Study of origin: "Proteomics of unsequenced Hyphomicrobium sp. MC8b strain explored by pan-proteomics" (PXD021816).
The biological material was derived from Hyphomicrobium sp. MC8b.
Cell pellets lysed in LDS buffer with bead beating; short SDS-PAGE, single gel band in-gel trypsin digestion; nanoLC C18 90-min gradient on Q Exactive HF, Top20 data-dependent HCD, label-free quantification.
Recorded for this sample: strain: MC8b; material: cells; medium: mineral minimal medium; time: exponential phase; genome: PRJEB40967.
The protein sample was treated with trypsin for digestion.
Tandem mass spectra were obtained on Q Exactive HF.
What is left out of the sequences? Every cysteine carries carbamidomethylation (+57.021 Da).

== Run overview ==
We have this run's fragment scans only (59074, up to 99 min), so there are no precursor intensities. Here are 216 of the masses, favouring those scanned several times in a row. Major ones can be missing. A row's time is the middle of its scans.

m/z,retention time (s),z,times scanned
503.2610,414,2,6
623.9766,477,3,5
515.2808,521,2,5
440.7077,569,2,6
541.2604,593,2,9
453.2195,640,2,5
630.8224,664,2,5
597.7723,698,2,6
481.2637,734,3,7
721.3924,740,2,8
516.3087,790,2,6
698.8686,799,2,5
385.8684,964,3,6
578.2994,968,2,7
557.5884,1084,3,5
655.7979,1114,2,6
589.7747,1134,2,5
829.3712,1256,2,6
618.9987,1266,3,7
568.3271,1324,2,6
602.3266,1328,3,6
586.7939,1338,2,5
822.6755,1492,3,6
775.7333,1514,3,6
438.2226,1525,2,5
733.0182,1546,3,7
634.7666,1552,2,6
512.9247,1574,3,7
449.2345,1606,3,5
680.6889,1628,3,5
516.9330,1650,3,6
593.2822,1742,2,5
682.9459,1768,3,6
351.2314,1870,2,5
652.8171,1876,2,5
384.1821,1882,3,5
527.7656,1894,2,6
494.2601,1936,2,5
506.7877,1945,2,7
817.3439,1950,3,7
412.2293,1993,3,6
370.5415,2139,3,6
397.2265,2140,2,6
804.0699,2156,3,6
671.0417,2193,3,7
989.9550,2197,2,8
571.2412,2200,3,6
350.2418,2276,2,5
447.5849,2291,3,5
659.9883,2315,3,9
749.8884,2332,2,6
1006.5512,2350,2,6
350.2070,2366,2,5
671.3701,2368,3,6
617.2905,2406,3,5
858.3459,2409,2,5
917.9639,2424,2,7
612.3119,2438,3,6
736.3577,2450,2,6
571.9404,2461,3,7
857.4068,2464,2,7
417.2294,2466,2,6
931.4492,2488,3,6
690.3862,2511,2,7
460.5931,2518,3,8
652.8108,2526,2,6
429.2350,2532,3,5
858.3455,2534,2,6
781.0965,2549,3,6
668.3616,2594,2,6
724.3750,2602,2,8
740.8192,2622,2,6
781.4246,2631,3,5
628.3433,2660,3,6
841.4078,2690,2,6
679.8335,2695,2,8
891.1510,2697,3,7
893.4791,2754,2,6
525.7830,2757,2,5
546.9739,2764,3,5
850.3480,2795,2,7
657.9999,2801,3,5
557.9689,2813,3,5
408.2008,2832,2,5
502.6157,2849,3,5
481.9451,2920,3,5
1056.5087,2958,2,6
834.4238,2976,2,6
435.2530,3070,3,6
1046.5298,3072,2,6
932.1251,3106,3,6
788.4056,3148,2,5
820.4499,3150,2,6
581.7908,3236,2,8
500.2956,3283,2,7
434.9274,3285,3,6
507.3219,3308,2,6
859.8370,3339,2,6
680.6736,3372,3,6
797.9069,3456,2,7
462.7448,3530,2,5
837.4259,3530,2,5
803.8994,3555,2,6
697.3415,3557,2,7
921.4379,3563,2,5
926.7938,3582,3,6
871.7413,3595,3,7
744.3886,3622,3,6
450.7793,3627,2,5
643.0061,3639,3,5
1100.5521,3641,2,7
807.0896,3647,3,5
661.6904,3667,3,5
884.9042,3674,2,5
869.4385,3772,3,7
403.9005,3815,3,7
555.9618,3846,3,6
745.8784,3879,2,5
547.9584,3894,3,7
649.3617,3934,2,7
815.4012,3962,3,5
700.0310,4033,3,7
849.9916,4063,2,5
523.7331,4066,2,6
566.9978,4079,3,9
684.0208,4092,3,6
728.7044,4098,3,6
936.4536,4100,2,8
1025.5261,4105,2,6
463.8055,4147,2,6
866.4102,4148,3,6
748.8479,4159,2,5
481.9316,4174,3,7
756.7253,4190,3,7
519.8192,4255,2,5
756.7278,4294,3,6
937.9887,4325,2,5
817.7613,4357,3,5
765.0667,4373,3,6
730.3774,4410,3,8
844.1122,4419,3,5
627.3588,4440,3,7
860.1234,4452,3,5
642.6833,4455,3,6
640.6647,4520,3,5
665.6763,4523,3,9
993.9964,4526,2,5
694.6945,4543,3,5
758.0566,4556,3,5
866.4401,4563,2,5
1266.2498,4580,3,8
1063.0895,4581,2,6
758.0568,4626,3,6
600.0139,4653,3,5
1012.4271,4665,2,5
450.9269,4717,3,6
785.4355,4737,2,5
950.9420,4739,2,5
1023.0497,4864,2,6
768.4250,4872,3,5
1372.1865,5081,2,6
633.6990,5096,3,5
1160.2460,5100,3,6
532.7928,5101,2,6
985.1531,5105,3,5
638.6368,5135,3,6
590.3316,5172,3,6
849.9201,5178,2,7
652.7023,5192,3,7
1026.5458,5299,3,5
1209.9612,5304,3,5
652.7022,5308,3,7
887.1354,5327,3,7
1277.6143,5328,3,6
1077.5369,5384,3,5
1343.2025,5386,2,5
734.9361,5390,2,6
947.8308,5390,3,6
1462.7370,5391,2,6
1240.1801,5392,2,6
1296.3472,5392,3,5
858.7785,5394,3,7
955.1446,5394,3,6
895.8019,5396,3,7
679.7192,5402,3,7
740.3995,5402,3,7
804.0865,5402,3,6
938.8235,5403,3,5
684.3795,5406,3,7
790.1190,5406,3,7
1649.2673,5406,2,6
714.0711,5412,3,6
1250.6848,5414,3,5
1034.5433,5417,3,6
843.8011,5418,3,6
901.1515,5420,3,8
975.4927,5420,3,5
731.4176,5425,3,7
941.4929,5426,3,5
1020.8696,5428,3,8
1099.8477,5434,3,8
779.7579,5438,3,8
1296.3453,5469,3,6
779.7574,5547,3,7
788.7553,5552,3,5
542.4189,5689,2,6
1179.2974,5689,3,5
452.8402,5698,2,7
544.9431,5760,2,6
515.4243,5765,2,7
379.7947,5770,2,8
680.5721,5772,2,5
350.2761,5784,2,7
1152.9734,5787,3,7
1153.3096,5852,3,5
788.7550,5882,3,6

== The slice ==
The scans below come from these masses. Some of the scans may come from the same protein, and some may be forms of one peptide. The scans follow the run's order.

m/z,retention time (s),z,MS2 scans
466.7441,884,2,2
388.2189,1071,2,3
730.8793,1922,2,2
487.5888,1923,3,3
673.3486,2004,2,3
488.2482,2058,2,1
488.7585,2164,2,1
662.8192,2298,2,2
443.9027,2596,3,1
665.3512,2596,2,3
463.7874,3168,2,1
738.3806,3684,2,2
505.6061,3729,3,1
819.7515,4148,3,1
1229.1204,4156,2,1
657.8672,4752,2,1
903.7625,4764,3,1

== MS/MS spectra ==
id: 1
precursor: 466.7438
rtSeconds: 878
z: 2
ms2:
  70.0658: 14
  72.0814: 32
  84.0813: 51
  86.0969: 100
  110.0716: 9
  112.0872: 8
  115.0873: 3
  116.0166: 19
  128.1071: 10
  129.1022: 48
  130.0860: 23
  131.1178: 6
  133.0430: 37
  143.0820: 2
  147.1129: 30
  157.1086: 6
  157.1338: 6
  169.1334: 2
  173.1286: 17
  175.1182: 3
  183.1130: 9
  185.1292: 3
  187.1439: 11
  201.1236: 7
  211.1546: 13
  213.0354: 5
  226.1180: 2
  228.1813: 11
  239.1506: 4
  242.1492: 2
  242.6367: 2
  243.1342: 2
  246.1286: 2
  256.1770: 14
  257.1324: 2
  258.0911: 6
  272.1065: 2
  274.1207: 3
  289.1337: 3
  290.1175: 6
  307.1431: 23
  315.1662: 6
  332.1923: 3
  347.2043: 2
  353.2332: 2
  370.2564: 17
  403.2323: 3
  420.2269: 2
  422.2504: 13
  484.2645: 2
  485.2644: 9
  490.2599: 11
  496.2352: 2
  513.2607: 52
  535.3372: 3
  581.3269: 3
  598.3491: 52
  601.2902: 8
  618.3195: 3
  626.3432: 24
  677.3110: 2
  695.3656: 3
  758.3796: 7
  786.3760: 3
Interpretation: RVPCLCK, firm
Source protein: Dihydroxy-acid dehydratase (ilvD, N0B089, Hyphomicrobium denitrificans)
What each peak is: 147.11 y1 +K | 307.14 y2 +C | 420.23 y3 +L | 677.31 y5 +PC | 256.18 b2 +RV | 353.23 b3 +P | 513.26 b4 +C | 257.13 b4 2+ | 626.34 b5 +L | 786.38 b6 +C | 129.10 y1-H2O | 130.09 y1-NH3 | 289.13 y2-H2O | 290.12 y2-NH3 | 239.15 b2-NH3 | 496.24 b4-NH3 | 228.18 a2 | 485.26 a4 | 598.35 a5 | 758.38 a6 | 246.13 internal-CL-CO | 258.09 internal-PC | 274.12 internal-CL | 70.07 imm P | 72.08 imm V | 84.08 imm K-NH3 | 86.10 imm L/I | 112.09 imm R-NH3 | 133.04 imm C(cam)

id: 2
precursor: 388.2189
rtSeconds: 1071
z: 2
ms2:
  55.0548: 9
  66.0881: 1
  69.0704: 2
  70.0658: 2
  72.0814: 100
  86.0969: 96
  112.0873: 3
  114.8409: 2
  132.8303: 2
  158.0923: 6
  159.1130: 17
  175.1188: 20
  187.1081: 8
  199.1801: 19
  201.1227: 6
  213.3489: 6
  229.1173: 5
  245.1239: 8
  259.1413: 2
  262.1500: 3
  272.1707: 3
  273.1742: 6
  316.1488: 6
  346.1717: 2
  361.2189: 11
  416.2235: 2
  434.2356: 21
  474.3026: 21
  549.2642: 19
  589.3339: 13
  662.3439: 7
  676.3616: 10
Interpretation: VSDIVSR, firm
Source protein: Small ribosomal subunit protein uS5 (rpsE, A0A1I7NCP8, Hyphomicrobium facile)
What each peak is: 175.12 y1 +R | 262.15 y2 +S | 361.22 y3 +V | 474.30 y4 +I | 589.33 y5 +D | 676.36 y6 +S | 187.11 b2 +VS | 158.09 y1-NH3 | 245.12 y2-NH3 | 159.11 a2 | 201.12 internal-DI-CO | 229.12 internal-DI | 316.15 internal-SDI | 72.08 imm V | 86.10 imm L/I | 112.09 imm R-NH3

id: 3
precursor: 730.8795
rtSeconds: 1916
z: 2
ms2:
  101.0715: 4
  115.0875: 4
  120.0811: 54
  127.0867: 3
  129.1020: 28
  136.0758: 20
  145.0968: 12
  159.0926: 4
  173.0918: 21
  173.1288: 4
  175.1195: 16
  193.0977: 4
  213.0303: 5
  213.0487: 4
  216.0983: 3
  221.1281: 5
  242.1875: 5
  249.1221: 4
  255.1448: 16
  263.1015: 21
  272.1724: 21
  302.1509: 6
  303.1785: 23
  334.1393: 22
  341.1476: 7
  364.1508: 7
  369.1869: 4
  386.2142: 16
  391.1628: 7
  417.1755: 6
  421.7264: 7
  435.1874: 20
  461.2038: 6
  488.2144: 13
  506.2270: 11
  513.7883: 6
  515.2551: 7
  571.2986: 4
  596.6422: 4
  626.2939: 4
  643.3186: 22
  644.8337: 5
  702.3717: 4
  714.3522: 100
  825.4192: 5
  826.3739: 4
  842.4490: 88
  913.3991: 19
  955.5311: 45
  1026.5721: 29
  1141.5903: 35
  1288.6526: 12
Interpretation: ATFDALKAQENPR, firm
Source protein: Small ribosomal subunit protein uS5 (rpsE, A0A1I7NCP8, Hyphomicrobium facile)
What each peak is: 175.12 y1 +R | 272.17 y2 +P | 386.21 y3 +N | 515.26 y4 +E | 643.32 y5 +Q | 714.35 y6 +A | 842.45 y7 +K | 421.73 y7 2+ | 955.53 y8 +L | 1026.57 y9 +A | 513.79 y9 2+ | 1141.59 y10 +D | 571.30 y10 2+ | 1288.65 y11 +F | 644.83 y11 2+ | 173.09 b2 +AT | 435.19 b4 +FD | 506.23 b5 +A | 255.14 y2-NH3 | 369.19 y3-NH3 | 626.29 y5-NH3 | 825.42 y7-NH3 | 302.15 b3-H2O | 417.18 b4-H2O | 488.21 b5-H2O | 145.10 a2 | 221.13 internal-TF-CO | 242.19 internal-LK | 249.12 internal-TF | 263.10 internal-FD | 334.14 internal-FDA | 341.15 internal-ENP | 364.15 internal-TFD | 101.07 imm Q | 120.08 imm F

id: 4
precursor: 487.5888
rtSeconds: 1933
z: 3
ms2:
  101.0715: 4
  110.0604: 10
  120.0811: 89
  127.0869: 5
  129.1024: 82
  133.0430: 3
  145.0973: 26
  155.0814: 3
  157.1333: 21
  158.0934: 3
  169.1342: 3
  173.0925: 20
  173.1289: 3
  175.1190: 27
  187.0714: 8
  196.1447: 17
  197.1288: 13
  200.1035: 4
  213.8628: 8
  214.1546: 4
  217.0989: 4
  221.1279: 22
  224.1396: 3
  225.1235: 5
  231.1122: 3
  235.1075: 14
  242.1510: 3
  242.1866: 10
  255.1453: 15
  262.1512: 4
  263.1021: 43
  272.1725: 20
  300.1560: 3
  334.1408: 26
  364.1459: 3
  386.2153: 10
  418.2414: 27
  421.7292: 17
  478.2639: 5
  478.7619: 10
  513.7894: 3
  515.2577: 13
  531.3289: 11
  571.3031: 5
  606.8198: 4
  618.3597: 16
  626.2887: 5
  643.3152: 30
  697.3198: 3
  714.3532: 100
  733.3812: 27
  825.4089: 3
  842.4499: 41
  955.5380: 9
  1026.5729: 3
Same neutral mass as scan 3, at another charge and at about the same time. Shared peaks include scan 3's y5, y6, y7, y7 2+, y8, y9, y9 2+ and y10 2+.
Interpretation: ATFDALKAQENPR, firm
Source protein: Small ribosomal subunit protein uS5 (rpsE, A0A1I7NCP8, Hyphomicrobium facile)
What each peak is: 175.12 y1 +R | 272.17 y2 +P | 386.22 y3 +N | 515.26 y4 +E | 643.32 y5 +Q | 714.35 y6 +A | 842.45 y7 +K | 421.73 y7 2+ | 955.54 y8 +L | 1026.57 y9 +A | 513.79 y9 2+ | 571.30 y10 2+ +D | 173.09 b2 +AT | 158.09 y1-NH3 | 255.15 y2-NH3 | 626.29 y5-NH3 | 155.08 b2-H2O | 145.10 a2 | 187.07 internal-DA | 200.10 internal-AQ | 235.11 internal-FD-CO | 242.19 internal-LK | 263.10 internal-FD | 300.16 internal-DAL | 334.14 internal-FDA | 101.07 imm Q | 120.08 imm F

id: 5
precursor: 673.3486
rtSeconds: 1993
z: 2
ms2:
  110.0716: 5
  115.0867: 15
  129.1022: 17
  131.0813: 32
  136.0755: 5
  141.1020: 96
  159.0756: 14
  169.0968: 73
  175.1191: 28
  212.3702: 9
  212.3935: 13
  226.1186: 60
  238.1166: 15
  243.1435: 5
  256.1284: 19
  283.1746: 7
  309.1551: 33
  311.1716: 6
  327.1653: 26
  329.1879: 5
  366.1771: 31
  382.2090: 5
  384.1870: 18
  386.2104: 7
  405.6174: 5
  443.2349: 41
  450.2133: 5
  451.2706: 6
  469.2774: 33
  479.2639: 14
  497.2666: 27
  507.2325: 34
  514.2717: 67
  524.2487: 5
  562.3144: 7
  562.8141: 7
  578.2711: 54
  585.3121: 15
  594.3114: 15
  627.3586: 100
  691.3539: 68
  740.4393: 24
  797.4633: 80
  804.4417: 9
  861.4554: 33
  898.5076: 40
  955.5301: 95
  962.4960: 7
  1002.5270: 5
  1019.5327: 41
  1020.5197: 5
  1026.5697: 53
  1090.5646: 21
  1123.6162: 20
Interpretation: SAPAGTGIIAGGAM[Oxidation]R, firm
Source protein: Small ribosomal subunit protein uS5 (rpsE, A0A1I7NCP8, Hyphomicrobium facile)
What each peak is: 175.12 y1 +R | 450.21 y4 +GAM[Oxidation] | 507.23 y5 +G | 578.27 y6 +A | 691.35 y7 +I | 804.44 y8 +I | 861.46 y9 +G | 962.50 y10 +T | 1019.53 y11 +G | 1090.56 y12 +A | 594.31 y13 2+ +P | 159.08 b2 +SA | 256.13 b3 +P | 327.17 b4 +A | 384.19 b5 +G | 386.21 y4-CH4SO | 443.23 y5-CH4SO | 514.27 y6-CH4SO | 627.36 y7-CH4SO | 740.44 y8-CH4SO | 797.46 y9-CH4SO | 898.51 y10-CH4SO | 955.53 y11-CH4SO | 1026.57 y12-CH4SO | 1123.62 y13-CH4SO | 562.31 y13-CH4SO 2+ | 585.31 y13-H2O 2+ | 238.12 b3-H2O | 309.16 b4-H2O | 366.18 b5-H2O | 524.25 b7-H2O | 131.08 a2 | 226.12 internal-PAG | 497.27 internal-PAGTGI | 562.81 y13-CH4SO 2+ iso1

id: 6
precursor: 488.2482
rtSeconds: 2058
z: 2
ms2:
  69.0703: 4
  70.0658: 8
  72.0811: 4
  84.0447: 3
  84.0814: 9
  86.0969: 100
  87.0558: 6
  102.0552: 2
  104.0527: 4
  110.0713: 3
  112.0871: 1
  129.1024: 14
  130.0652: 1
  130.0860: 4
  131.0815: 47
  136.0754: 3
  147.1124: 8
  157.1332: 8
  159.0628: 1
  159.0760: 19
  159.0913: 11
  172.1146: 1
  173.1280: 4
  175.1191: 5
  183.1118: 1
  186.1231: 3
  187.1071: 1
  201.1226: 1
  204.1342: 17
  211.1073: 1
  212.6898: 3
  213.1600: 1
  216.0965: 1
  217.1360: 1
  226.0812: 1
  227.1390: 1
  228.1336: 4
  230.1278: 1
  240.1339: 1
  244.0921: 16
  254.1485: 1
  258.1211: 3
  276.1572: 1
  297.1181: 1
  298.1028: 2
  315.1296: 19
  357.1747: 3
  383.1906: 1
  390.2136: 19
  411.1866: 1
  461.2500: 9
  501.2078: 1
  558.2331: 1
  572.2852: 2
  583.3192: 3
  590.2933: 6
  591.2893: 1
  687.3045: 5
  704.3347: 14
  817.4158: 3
Interpretation: SAINEAWGK, firm
Source protein: Ribonuclease J (SAMN04488557_2052, A0A1I7NG11, Hyphomicrobium facile)
What each peak is: 147.11 y1 +K | 204.13 y2 +G | 390.21 y3 +W | 461.25 y4 +A | 590.29 y5 +E | 704.33 y6 +N | 817.42 y7 +I | 159.08 b2 +SA | 129.10 y1-H2O | 130.09 y1-NH3 | 186.12 y2-H2O | 187.11 y2-NH3 | 572.29 y5-H2O | 687.30 y6-NH3 | 254.15 b3-H2O | 131.08 a2 | 216.10 internal-NE-CO | 226.08 internal-NE-H2O | 228.13 internal-IN | 230.13 internal-AW-CO | 244.09 internal-NE | 258.12 internal-AW | 297.12 internal-NEA-H2O | 315.13 internal-NEA | 357.17 internal-INE | 501.21 internal-NEAW | 84.04 imm E-H2O | 84.08 imm K-NH3 | 86.10 imm L/I | 87.06 imm N | 102.06 imm E | 159.09 imm W

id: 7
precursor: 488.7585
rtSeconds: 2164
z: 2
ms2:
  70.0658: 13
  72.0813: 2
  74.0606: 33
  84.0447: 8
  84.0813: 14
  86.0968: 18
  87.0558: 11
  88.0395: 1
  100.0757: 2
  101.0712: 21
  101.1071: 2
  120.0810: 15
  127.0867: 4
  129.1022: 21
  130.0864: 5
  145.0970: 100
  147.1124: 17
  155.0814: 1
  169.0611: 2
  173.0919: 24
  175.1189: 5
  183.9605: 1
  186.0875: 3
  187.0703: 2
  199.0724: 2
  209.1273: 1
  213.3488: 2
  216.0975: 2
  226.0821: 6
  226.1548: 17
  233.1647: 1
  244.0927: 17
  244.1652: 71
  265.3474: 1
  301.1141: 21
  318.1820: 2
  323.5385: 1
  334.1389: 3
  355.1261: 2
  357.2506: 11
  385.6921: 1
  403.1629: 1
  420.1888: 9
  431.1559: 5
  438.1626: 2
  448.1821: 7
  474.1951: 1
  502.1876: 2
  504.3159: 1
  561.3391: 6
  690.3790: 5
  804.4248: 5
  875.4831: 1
Interpretation: TANEGFLPK, firm
What each peak is: 147.11 y1 +K | 244.17 y2 +P | 357.25 y3 +L | 504.32 y4 +F | 561.34 y5 +G | 690.38 y6 +E | 804.42 y7 +N | 173.09 b2 +TA | 129.10 y1-H2O | 130.09 y1-NH3 | 226.15 y2-H2O | 155.08 b2-H2O | 74.06 a1 | 145.10 a2 | 169.06 internal-EG-H2O | 186.09 internal-AN | 187.07 internal-EG | 216.10 internal-NE-CO | 226.08 internal-NE-H2O | 244.09 internal-NE | 301.11 internal-NEG | 318.18 internal-GFL | 334.14 internal-EGF | 448.18 internal-NEGF | 70.07 imm P | 84.04 imm E-H2O | 84.08 imm K-NH3 | 86.10 imm L/I | 87.06 imm N | 101.11 imm K | 120.08 imm F

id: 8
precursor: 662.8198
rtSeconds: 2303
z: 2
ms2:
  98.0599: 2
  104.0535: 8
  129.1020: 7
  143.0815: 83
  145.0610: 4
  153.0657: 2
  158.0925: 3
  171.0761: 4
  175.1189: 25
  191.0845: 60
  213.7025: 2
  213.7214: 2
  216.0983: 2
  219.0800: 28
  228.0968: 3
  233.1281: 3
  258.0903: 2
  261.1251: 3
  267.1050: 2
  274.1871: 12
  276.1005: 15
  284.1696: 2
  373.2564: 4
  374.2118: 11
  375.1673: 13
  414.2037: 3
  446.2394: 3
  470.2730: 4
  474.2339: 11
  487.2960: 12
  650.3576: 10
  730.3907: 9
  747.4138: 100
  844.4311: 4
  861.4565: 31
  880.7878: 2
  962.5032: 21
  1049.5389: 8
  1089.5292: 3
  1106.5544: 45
Interpretation: SMGSTNPYNVVR, firm
Source protein: Small ribosomal subunit protein uS5 (rpsE, A0A1I7NCP8, Hyphomicrobium facile)
What each peak is: 175.12 y1 +R | 274.19 y2 +V | 373.26 y3 +V | 487.30 y4 +N | 650.36 y5 +Y | 747.41 y6 +P | 374.21 y6 2+ | 861.46 y7 +N | 962.50 y8 +T | 1049.54 y9 +S | 1106.55 y10 +G | 219.08 b2 +SM | 276.10 b3 +G | 158.09 y1-NH3 | 470.27 y4-NH3 | 730.39 y6-NH3 | 844.43 y7-NH3 | 1089.53 y10-NH3 | 258.09 b3-H2O | 191.08 a2 | 145.06 internal-GS | 216.10 internal-TN | 233.13 internal-PY-CO | 261.13 internal-PY | 375.17 internal-NPY | 474.23 internal-PYNV | 104.05 imm M

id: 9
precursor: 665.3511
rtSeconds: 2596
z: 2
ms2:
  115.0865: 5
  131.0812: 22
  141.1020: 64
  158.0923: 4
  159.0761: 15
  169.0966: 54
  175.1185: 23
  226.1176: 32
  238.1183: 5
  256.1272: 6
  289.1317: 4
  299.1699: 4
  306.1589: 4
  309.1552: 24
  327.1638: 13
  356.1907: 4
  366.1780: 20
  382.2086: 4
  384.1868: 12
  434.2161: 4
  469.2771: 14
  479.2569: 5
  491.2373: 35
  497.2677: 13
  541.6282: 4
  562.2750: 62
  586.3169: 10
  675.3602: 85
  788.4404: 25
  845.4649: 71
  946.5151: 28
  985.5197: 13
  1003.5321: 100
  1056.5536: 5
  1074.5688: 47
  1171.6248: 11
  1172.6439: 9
Compared with scan 5, the neutral mass is about 16.00 Da lighter. The peaks in common include scan 5's b2, b3, b4, b5 and y1. Shifted by that mass: scan 5's y4 to 434.22, y5 to 491.24, y6 to 562.28, y7 to 675.36, y8 to 788.44.
Interpretation: SAPAGTGIIAGGAMR, firm
Source protein: Small ribosomal subunit protein uS5 (rpsE, A0A1I7NCP8, Hyphomicrobium facile)
What each peak is: 175.12 y1 +R | 306.16 y2 +M | 434.22 y4 +GA | 491.24 y5 +G | 562.28 y6 +A | 675.36 y7 +I | 788.44 y8 +I | 845.46 y9 +G | 946.52 y10 +T | 1003.53 y11 +G | 1074.57 y12 +A | 1171.62 y13 +P | 586.32 y13 2+ | 159.08 b2 +SA | 256.13 b3 +P | 327.16 b4 +A | 384.19 b5 +G | 158.09 y1-NH3 | 289.13 y2-NH3 | 985.52 y11-H2O | 1056.55 y12-H2O | 238.12 b3-H2O | 309.16 b4-H2O | 366.18 b5-H2O | 131.08 a2 | 299.17 a4 | 356.19 a5 | 141.10 internal-AP-CO | 169.10 internal-AP | 226.12 internal-PAG | 497.27 internal-PAGTGI

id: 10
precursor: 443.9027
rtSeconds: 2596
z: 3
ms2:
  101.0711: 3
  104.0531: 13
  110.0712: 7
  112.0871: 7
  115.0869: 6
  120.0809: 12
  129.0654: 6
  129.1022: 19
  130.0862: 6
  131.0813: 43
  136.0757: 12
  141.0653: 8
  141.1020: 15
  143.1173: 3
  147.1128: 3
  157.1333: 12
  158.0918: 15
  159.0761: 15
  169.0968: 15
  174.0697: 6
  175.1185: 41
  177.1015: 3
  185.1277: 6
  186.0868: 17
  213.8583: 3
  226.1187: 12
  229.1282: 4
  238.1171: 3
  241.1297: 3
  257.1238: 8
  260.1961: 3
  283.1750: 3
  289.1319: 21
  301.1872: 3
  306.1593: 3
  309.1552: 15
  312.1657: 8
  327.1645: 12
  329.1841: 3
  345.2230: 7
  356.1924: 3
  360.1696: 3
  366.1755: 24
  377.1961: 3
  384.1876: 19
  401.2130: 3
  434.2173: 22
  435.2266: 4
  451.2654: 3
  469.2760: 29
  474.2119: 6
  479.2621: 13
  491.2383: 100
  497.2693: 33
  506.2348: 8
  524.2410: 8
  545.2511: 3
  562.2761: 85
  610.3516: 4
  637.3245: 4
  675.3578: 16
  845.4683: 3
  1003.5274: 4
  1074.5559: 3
Same neutral mass as scan 9, at another charge and at about the same time. Recurring here: scan 9's y1, y2, y4, y5, y6, y7, y9 and y11.
Interpretation: SAPAGTGIIAGGAMR, firm
Source protein: Small ribosomal subunit protein uS5 (rpsE, A0A1I7NCP8, Hyphomicrobium facile)
What each peak is: 175.12 y1 +R | 306.16 y2 +M | 377.20 y3 +A | 434.22 y4 +G | 491.24 y5 +G | 562.28 y6 +A | 675.36 y7 +I | 845.47 y9 +GI | 1003.53 y11 +GT | 159.08 b2 +SA | 327.16 b4 +PA | 384.19 b5 +G | 158.09 y1-NH3 | 289.13 y2-NH3 | 360.17 y3-NH3 | 474.21 y5-NH3 | 545.25 y6-NH3 | 141.07 b2-H2O | 238.12 b3-H2O | 309.16 b4-H2O | 366.18 b5-H2O | 524.24 b7-H2O | 637.32 b8-H2O | 131.08 a2 | 356.19 a5 | 101.07 internal-AG-CO | 129.07 internal-AG | 141.10 internal-AP-CO | 157.13 internal-IA-CO | 169.10 internal-AP | 185.13 internal-IA | 186.09 internal-AGG | 226.12 internal-PAG | 257.12 internal-AGGA | 329.18 internal-GTGI | 497.27 internal-PAGTGI | 104.05 imm M | 112.09 imm R-NH3

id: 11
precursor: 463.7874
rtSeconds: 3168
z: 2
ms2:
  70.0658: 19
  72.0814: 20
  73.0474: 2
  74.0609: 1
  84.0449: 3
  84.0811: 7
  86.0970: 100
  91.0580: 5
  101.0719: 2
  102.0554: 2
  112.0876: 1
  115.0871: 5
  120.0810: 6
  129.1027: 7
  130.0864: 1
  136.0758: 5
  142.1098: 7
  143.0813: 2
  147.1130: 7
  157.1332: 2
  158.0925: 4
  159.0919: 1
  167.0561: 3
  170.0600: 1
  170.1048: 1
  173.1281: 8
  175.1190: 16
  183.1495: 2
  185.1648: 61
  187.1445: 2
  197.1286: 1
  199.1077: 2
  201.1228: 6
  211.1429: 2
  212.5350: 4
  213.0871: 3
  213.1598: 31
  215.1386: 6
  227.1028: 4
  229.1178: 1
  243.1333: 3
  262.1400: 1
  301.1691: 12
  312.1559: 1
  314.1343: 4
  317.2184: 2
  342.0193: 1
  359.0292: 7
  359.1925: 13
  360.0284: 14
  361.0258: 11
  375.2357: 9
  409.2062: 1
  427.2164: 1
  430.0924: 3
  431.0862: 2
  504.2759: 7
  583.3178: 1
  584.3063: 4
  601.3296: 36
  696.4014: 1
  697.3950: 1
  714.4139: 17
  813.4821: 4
Interpretation: IVLPESLR, firm
Source protein: Transcriptional regulator MraZ (mraZ, A0A1I7MU04, Hyphomicrobium facile)
What each peak is: 175.12 y1 +R | 375.24 y3 +SL | 504.28 y4 +E | 601.33 y5 +P | 301.17 y5 2+ | 714.41 y6 +L | 813.48 y7 +V | 213.16 b2 +IV | 158.09 y1-NH3 | 583.32 y5-H2O | 584.31 y5-NH3 | 696.40 y6-H2O | 185.16 a2 | 173.13 internal-SL-CO | 183.15 internal-LP-CO | 199.11 internal-PE-CO | 201.12 internal-SL | 211.14 internal-LP | 227.10 internal-PE | 314.13 internal-PES | 427.22 internal-LPES | 70.07 imm P | 72.08 imm V | 84.04 imm E-H2O | 86.10 imm L/I | 102.06 imm E | 112.09 imm R-NH3

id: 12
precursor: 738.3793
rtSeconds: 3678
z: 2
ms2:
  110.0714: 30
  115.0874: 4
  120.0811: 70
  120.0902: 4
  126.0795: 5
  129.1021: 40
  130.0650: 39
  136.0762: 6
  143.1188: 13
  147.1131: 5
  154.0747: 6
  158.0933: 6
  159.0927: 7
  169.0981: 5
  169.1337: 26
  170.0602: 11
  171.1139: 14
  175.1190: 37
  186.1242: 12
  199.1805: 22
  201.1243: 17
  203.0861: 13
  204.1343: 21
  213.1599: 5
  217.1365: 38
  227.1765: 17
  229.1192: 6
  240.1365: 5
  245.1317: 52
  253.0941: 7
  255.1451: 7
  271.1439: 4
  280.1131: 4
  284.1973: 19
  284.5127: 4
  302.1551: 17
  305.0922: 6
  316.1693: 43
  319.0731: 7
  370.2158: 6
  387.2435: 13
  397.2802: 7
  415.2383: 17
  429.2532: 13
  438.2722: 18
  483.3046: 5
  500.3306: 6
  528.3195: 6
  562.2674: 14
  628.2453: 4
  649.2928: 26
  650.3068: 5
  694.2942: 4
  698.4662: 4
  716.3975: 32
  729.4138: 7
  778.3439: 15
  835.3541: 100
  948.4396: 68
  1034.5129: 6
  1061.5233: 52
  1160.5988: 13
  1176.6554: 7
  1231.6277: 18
Interpretation: LMAIVLGESSGNER, firm
Source protein: Serine-type D-Ala-D-Ala carboxypeptidase (HYPDE_22813, N0AYN0, Hyphomicrobium denitrificans)
What each peak is: 175.12 y1 +R | 649.29 y6 | 835.35 y8 +GE | 948.44 y9 +L | 1160.60 y11 +IV | 1231.63 y12 +A | 245.13 b2 +LM | 316.17 b3 +A | 429.25 b4 +I | 528.32 b5 +V | 158.09 y1-NH3 | 217.14 a2 | 500.33 a5 | 143.12 internal-LG-CO | 171.11 internal-LG | 203.09 internal-MA | 213.16 internal-IV | 284.20 internal-AIV | 397.28 internal-AIVL | 415.24 internal-MAIV

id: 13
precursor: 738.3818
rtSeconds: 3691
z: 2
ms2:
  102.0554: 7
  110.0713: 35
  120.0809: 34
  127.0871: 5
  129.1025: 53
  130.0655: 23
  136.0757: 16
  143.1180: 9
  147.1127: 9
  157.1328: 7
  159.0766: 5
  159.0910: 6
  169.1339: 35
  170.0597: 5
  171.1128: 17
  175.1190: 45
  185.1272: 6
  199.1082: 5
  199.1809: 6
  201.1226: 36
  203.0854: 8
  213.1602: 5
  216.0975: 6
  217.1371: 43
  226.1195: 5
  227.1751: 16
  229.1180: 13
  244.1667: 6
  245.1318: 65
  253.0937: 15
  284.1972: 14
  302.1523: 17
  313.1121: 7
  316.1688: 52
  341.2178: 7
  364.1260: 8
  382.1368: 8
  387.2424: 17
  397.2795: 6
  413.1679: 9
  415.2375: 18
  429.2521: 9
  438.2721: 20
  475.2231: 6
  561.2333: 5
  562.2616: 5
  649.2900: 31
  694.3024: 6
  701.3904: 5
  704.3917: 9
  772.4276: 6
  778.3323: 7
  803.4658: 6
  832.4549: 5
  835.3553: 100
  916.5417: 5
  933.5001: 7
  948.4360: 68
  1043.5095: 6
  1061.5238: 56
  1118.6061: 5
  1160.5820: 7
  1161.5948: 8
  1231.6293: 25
Same precursor as scan 12 and at about the same time. Recurring here: that scan's b3, b4, y1, y6, y8, y9, y11 and y12.
Interpretation: LMAIVLGESSGNER, firm
Source protein: Serine-type D-Ala-D-Ala carboxypeptidase (HYPDE_22813, N0AYN0, Hyphomicrobium denitrificans)
What each peak is: 175.12 y1 +R | 475.22 y4 +GNE | 562.26 y5 +S | 649.29 y6 +S | 778.33 y7 +E | 835.36 y8 +G | 948.44 y9 +L | 1160.58 y11 +IV | 1231.63 y12 +A | 245.13 b2 +LM | 316.17 b3 +A | 429.25 b4 +I | 217.14 a2 | 143.12 internal-LG-CO | 157.13 internal-AI-CO | 171.11 internal-LG | 185.13 internal-AI | 203.09 internal-MA | 213.16 internal-IV | 284.20 internal-AIV | 397.28 internal-AIVL | 415.24 internal-MAIV | 102.06 imm E | 1161.59 y11 iso1
Probably mixed in: QSDVMIVAGTLTNK/2 at m/z 738.89, with 147.11 y1 | 216.10 b2 | 561.23 b5 | 704.39 y7 | 803.47 y8 | 916.54 y9

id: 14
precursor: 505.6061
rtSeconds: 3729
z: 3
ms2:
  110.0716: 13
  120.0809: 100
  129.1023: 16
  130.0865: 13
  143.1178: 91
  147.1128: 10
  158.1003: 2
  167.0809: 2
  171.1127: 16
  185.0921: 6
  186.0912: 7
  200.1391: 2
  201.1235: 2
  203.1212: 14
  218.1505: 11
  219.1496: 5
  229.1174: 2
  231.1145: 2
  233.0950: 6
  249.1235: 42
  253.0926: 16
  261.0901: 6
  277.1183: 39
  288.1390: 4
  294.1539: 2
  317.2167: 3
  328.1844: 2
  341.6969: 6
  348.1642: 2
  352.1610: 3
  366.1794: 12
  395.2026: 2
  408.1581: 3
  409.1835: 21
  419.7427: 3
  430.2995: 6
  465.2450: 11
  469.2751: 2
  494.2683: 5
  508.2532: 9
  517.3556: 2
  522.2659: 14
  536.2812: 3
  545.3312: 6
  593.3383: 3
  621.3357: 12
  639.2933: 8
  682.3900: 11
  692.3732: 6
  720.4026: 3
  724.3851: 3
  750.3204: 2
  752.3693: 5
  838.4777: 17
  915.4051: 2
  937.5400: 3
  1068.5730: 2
Interpretation: AVFEMVGVHDIVAK, firm
Source protein: Small ribosomal subunit protein uS5 (rpsE, A0A1I7NCP8, Hyphomicrobium facile)
What each peak is: 147.11 y1 +K | 218.15 y2 +A | 317.22 y3 +V | 430.30 y4 +I | 545.33 y5 +D | 682.39 y6 +H | 341.70 y6 2+ | 838.48 y8 +GV | 419.74 y8 2+ | 937.54 y9 +V | 469.28 y9 2+ | 1068.57 y10 +M | 171.11 b2 +AV | 129.10 y1-H2O | 130.09 y1-NH3 | 200.14 y2-H2O | 201.12 y2-NH3 | 143.12 a2 | 203.12 internal-MV-CO | 229.12 internal-DI | 231.11 internal-MV | 233.10 internal-EM-CO | 249.12 internal-FE-CO | 253.09 internal-HD | 261.09 internal-EM | 277.12 internal-FE | 288.14 internal-MVG | 294.15 internal-GVH | 328.18 internal-DIV | 352.16 internal-VHD | 366.18 internal-HDI | 408.16 internal-FEM | 409.18 internal-GVHD | 465.25 internal-VHDI | 110.07 imm H | 120.08 imm F

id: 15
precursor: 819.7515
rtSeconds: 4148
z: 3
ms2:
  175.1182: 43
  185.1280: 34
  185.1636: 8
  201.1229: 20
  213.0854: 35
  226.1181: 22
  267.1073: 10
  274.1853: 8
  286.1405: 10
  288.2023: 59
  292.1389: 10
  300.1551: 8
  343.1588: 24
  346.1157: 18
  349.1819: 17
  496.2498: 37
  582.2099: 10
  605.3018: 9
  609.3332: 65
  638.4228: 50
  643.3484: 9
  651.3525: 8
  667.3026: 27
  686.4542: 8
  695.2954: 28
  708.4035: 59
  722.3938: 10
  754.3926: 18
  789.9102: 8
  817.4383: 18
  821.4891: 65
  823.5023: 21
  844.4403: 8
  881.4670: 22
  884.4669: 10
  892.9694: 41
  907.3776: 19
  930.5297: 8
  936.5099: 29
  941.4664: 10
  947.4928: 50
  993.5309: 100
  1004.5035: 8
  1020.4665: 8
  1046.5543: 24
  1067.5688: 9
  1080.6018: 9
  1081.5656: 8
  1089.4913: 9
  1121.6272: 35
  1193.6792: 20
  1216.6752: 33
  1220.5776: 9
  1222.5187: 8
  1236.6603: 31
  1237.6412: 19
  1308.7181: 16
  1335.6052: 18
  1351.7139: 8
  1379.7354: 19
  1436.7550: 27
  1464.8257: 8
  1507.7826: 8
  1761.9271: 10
Interpretation: IAEN[Deamidated]EHPDISLDKGDIVIFSSR as its M+1 isotope, good
Source protein: Ribonuclease J (SAMN04488557_2052, A0A1I7NG11, Hyphomicrobium facile)
What each peak is: 175.12 y1 +R | 349.18 y3 +SS | 496.25 y4 +F | 609.33 y5 +I | 708.40 y6 +V | 821.49 y7 +I | 936.51 y8 +D | 993.53 y9 +G | 1121.63 y10 +K | 1236.66 y11 +D | 1436.76 y13 +SL | 1761.93 y16 +PDI | 881.47 y16 2+ | 185.13 b2 +IA | 695.30 b6 | 907.38 b8 +PD | 1020.47 b9 +I | 1220.58 b11 +SL | 1335.61 b12 +D | 1089.49 b10-H2O | 667.30 a6 | 201.12 internal-IS | 213.09 internal-PD | 267.11 internal-EH | 286.14 internal-GDI

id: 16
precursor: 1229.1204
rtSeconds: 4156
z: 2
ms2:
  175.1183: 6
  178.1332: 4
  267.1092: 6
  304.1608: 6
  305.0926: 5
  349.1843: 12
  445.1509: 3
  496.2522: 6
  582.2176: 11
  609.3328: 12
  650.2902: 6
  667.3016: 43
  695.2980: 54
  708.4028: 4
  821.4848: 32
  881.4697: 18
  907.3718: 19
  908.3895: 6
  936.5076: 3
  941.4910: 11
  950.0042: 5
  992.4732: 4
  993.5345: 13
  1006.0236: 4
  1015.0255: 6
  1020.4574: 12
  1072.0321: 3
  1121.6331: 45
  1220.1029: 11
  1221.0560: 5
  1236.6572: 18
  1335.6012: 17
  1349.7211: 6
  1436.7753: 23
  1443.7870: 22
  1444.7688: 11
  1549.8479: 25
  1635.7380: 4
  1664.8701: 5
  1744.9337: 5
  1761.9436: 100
Interpretation: IAEN[Deamidated]EHPDISLDKGDIVIFSSR as its M+1 isotope, good
Source protein: Ribonuclease J (SAMN04488557_2052, A0A1I7NG11, Hyphomicrobium facile)
What each peak is: 175.12 y1 +R | 349.18 y3 +SS | 496.25 y4 +F | 609.33 y5 +I | 708.40 y6 +V | 821.48 y7 +I | 936.51 y8 +D | 993.53 y9 +G | 1121.63 y10 +K | 1236.66 y11 +D | 1349.72 y12 +L | 1436.78 y13 +S | 1549.85 y14 +I | 1664.87 y15 +D | 1761.94 y16 +P | 881.47 y16 2+ | 950.00 y17 2+ +H | 1072.03 y19 2+ +N[Deamidated]E | 695.30 b6 | 907.37 b8 +PD | 1020.46 b9 +I | 1335.60 b12 +SLD | 1635.74 b15 +KGD | 1744.93 y16-NH3 | 941.49 y17-NH3 2+ | 1006.02 y18-NH3 2+ | 667.30 a6 | 1220.10 parent-NH3 2+ | 267.11 internal-EH

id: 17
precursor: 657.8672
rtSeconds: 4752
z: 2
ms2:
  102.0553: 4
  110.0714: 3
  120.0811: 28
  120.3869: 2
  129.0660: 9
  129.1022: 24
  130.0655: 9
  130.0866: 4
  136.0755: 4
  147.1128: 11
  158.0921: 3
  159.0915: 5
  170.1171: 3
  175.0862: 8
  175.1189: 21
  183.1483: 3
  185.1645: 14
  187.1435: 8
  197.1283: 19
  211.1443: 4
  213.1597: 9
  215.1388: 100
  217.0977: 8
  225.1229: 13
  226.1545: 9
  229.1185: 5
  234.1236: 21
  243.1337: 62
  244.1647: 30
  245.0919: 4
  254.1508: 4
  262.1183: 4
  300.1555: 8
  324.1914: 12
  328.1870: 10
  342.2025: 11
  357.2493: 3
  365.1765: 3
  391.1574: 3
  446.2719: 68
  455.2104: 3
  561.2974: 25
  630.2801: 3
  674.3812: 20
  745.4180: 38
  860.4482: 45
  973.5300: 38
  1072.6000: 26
Interpretation: EIVLDAIDGTLR, firm
Source protein: Ribonuclease J (SAMN04488557_2052, A0A1I7NG11, Hyphomicrobium facile)
What each peak is: 175.12 y1 +R | 446.27 y4 +GTL | 561.30 y5 +D | 674.38 y6 +I | 745.42 y7 +A | 860.45 y8 +D | 973.53 y9 +L | 1072.60 y10 +V | 243.13 b2 +EI | 342.20 b3 +V | 158.09 y1-NH3 | 225.12 b2-H2O | 324.19 b3-H2O | 102.06 a1 | 215.14 a2 | 185.16 internal-IV-CO | 213.16 internal-IV | 229.12 internal-LD | 300.16 internal-LDA | 328.19 internal-VLD

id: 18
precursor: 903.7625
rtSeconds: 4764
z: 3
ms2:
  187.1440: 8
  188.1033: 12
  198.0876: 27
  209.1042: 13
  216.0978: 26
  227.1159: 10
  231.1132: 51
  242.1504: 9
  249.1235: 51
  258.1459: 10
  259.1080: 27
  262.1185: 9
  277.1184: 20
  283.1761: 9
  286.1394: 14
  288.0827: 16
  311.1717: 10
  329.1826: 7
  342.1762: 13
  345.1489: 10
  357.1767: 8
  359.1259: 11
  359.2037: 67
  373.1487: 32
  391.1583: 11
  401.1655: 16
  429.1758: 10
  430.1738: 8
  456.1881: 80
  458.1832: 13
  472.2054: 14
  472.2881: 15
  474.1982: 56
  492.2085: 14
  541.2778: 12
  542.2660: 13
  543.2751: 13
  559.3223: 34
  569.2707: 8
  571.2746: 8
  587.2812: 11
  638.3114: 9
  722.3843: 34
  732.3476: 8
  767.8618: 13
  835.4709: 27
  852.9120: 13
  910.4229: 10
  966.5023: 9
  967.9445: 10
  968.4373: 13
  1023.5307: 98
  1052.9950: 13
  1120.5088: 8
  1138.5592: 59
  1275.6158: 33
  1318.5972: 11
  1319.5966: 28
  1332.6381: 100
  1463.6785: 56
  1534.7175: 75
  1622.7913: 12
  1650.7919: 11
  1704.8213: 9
Interpretation: EFNTIAVDDGIAMGHDGMLYSLPSR, firm
Source protein: Dihydroxy-acid dehydratase (ilvD, N0B089, Hyphomicrobium denitrificans)
What each peak is: 359.20 y3 +PSR | 472.29 y4 +L | 559.32 y5 +S | 722.38 y6 +Y | 835.47 y7 +L | 966.50 y8 +M | 1023.53 y9 +G | 1138.56 y10 +D | 1275.62 y11 +H | 638.31 y11 2+ | 1332.64 y12 +G | 1463.68 y13 +M | 732.35 y13 2+ | 1534.72 y14 +A | 767.86 y14 2+ | 1704.82 y16 +GI | 852.91 y16 2+ | 910.42 y17 2+ +D | 967.94 y18 2+ +D | 1053.00 y20 2+ +AV | 277.12 b2 +EF | 391.16 b3 +N | 492.21 b4 +T | 342.18 y3-NH3 | 259.11 b2-H2O | 373.15 b3-H2O | 474.20 b4-H2O | 587.28 b5-H2O | 249.12 a2 | 188.10 internal-NT-CO | 198.09 internal-NT-H2O | 216.10 internal-NT | 242.15 internal-GIA | 262.12 internal-FN | 286.14 internal-AVD | 288.08 internal-DDG | 311.17 internal-NTI-H2O | 329.18 internal-NTI | 357.18 internal-DGIA | 401.17 internal-AVDD

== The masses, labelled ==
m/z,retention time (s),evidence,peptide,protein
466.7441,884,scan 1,RVPCLCK,ilvD
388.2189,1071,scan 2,VSDIVSR,rpsE
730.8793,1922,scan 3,ATFDALKAQENPR,rpsE
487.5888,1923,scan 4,ATFDALKAQENPR,rpsE
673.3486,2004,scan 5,SAPAGTGIIAGGAM[Oxidation]R,rpsE
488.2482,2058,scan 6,SAINEAWGK,Ribonuclease J (A0A1I7NG11)
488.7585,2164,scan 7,TANEGFLPK,-
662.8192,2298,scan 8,SMGSTNPYNVVR,rpsE
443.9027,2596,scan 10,SAPAGTGIIAGGAMR,rpsE
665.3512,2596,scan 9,SAPAGTGIIAGGAMR,rpsE
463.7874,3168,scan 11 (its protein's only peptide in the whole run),IVLPESLR,mraZ (rests on one peptide)
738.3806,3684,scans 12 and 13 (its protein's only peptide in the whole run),LMAIVLGESSGNER,Serine-type D-Ala-D-Ala carboxypeptidase (N0AYN0) (rests on one peptide)
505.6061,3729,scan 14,AVFEMVGVHDIVAK,rpsE
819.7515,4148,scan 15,IAEN[Deamidated]EHPDISLDKGDIVIFSSR as its M+1 isotope,Ribonuclease J (A0A1I7NG11)
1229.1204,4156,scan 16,IAEN[Deamidated]EHPDISLDKGDIVIFSSR as its M+1 isotope,Ribonuclease J (A0A1I7NG11)
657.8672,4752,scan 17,EIVLDAIDGTLR,Ribonuclease J (A0A1I7NG11)
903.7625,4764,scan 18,EFNTIAVDDGIAMGHDGMLYSLPSR,ilvD

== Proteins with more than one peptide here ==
- Scans 1 and 18: 2 peptides of Dihydroxy-acid dehydratase (ilvD, N0B089, Hyphomicrobium denitrificans). These scans cover residues 73-97 and 307-313 of its 609 residues.
- Scans 2, 3, 4, 5, 8, 9, 10 and 14: 5 peptides of Small ribosomal subunit protein uS5 (rpsE, A0A1I7NCP8, Hyphomicrobium facile). These scans cover residues 108-161 and 171-177 of its 191 residues.
- Scans 6, 15, 16 and 17: 3 peptides of Ribonuclease J (SAMN04488557_2052, A0A1I7NG11, Hyphomicrobium facile). These scans cover residues 324-345, 513-524 and 547-555 of its 570 residues.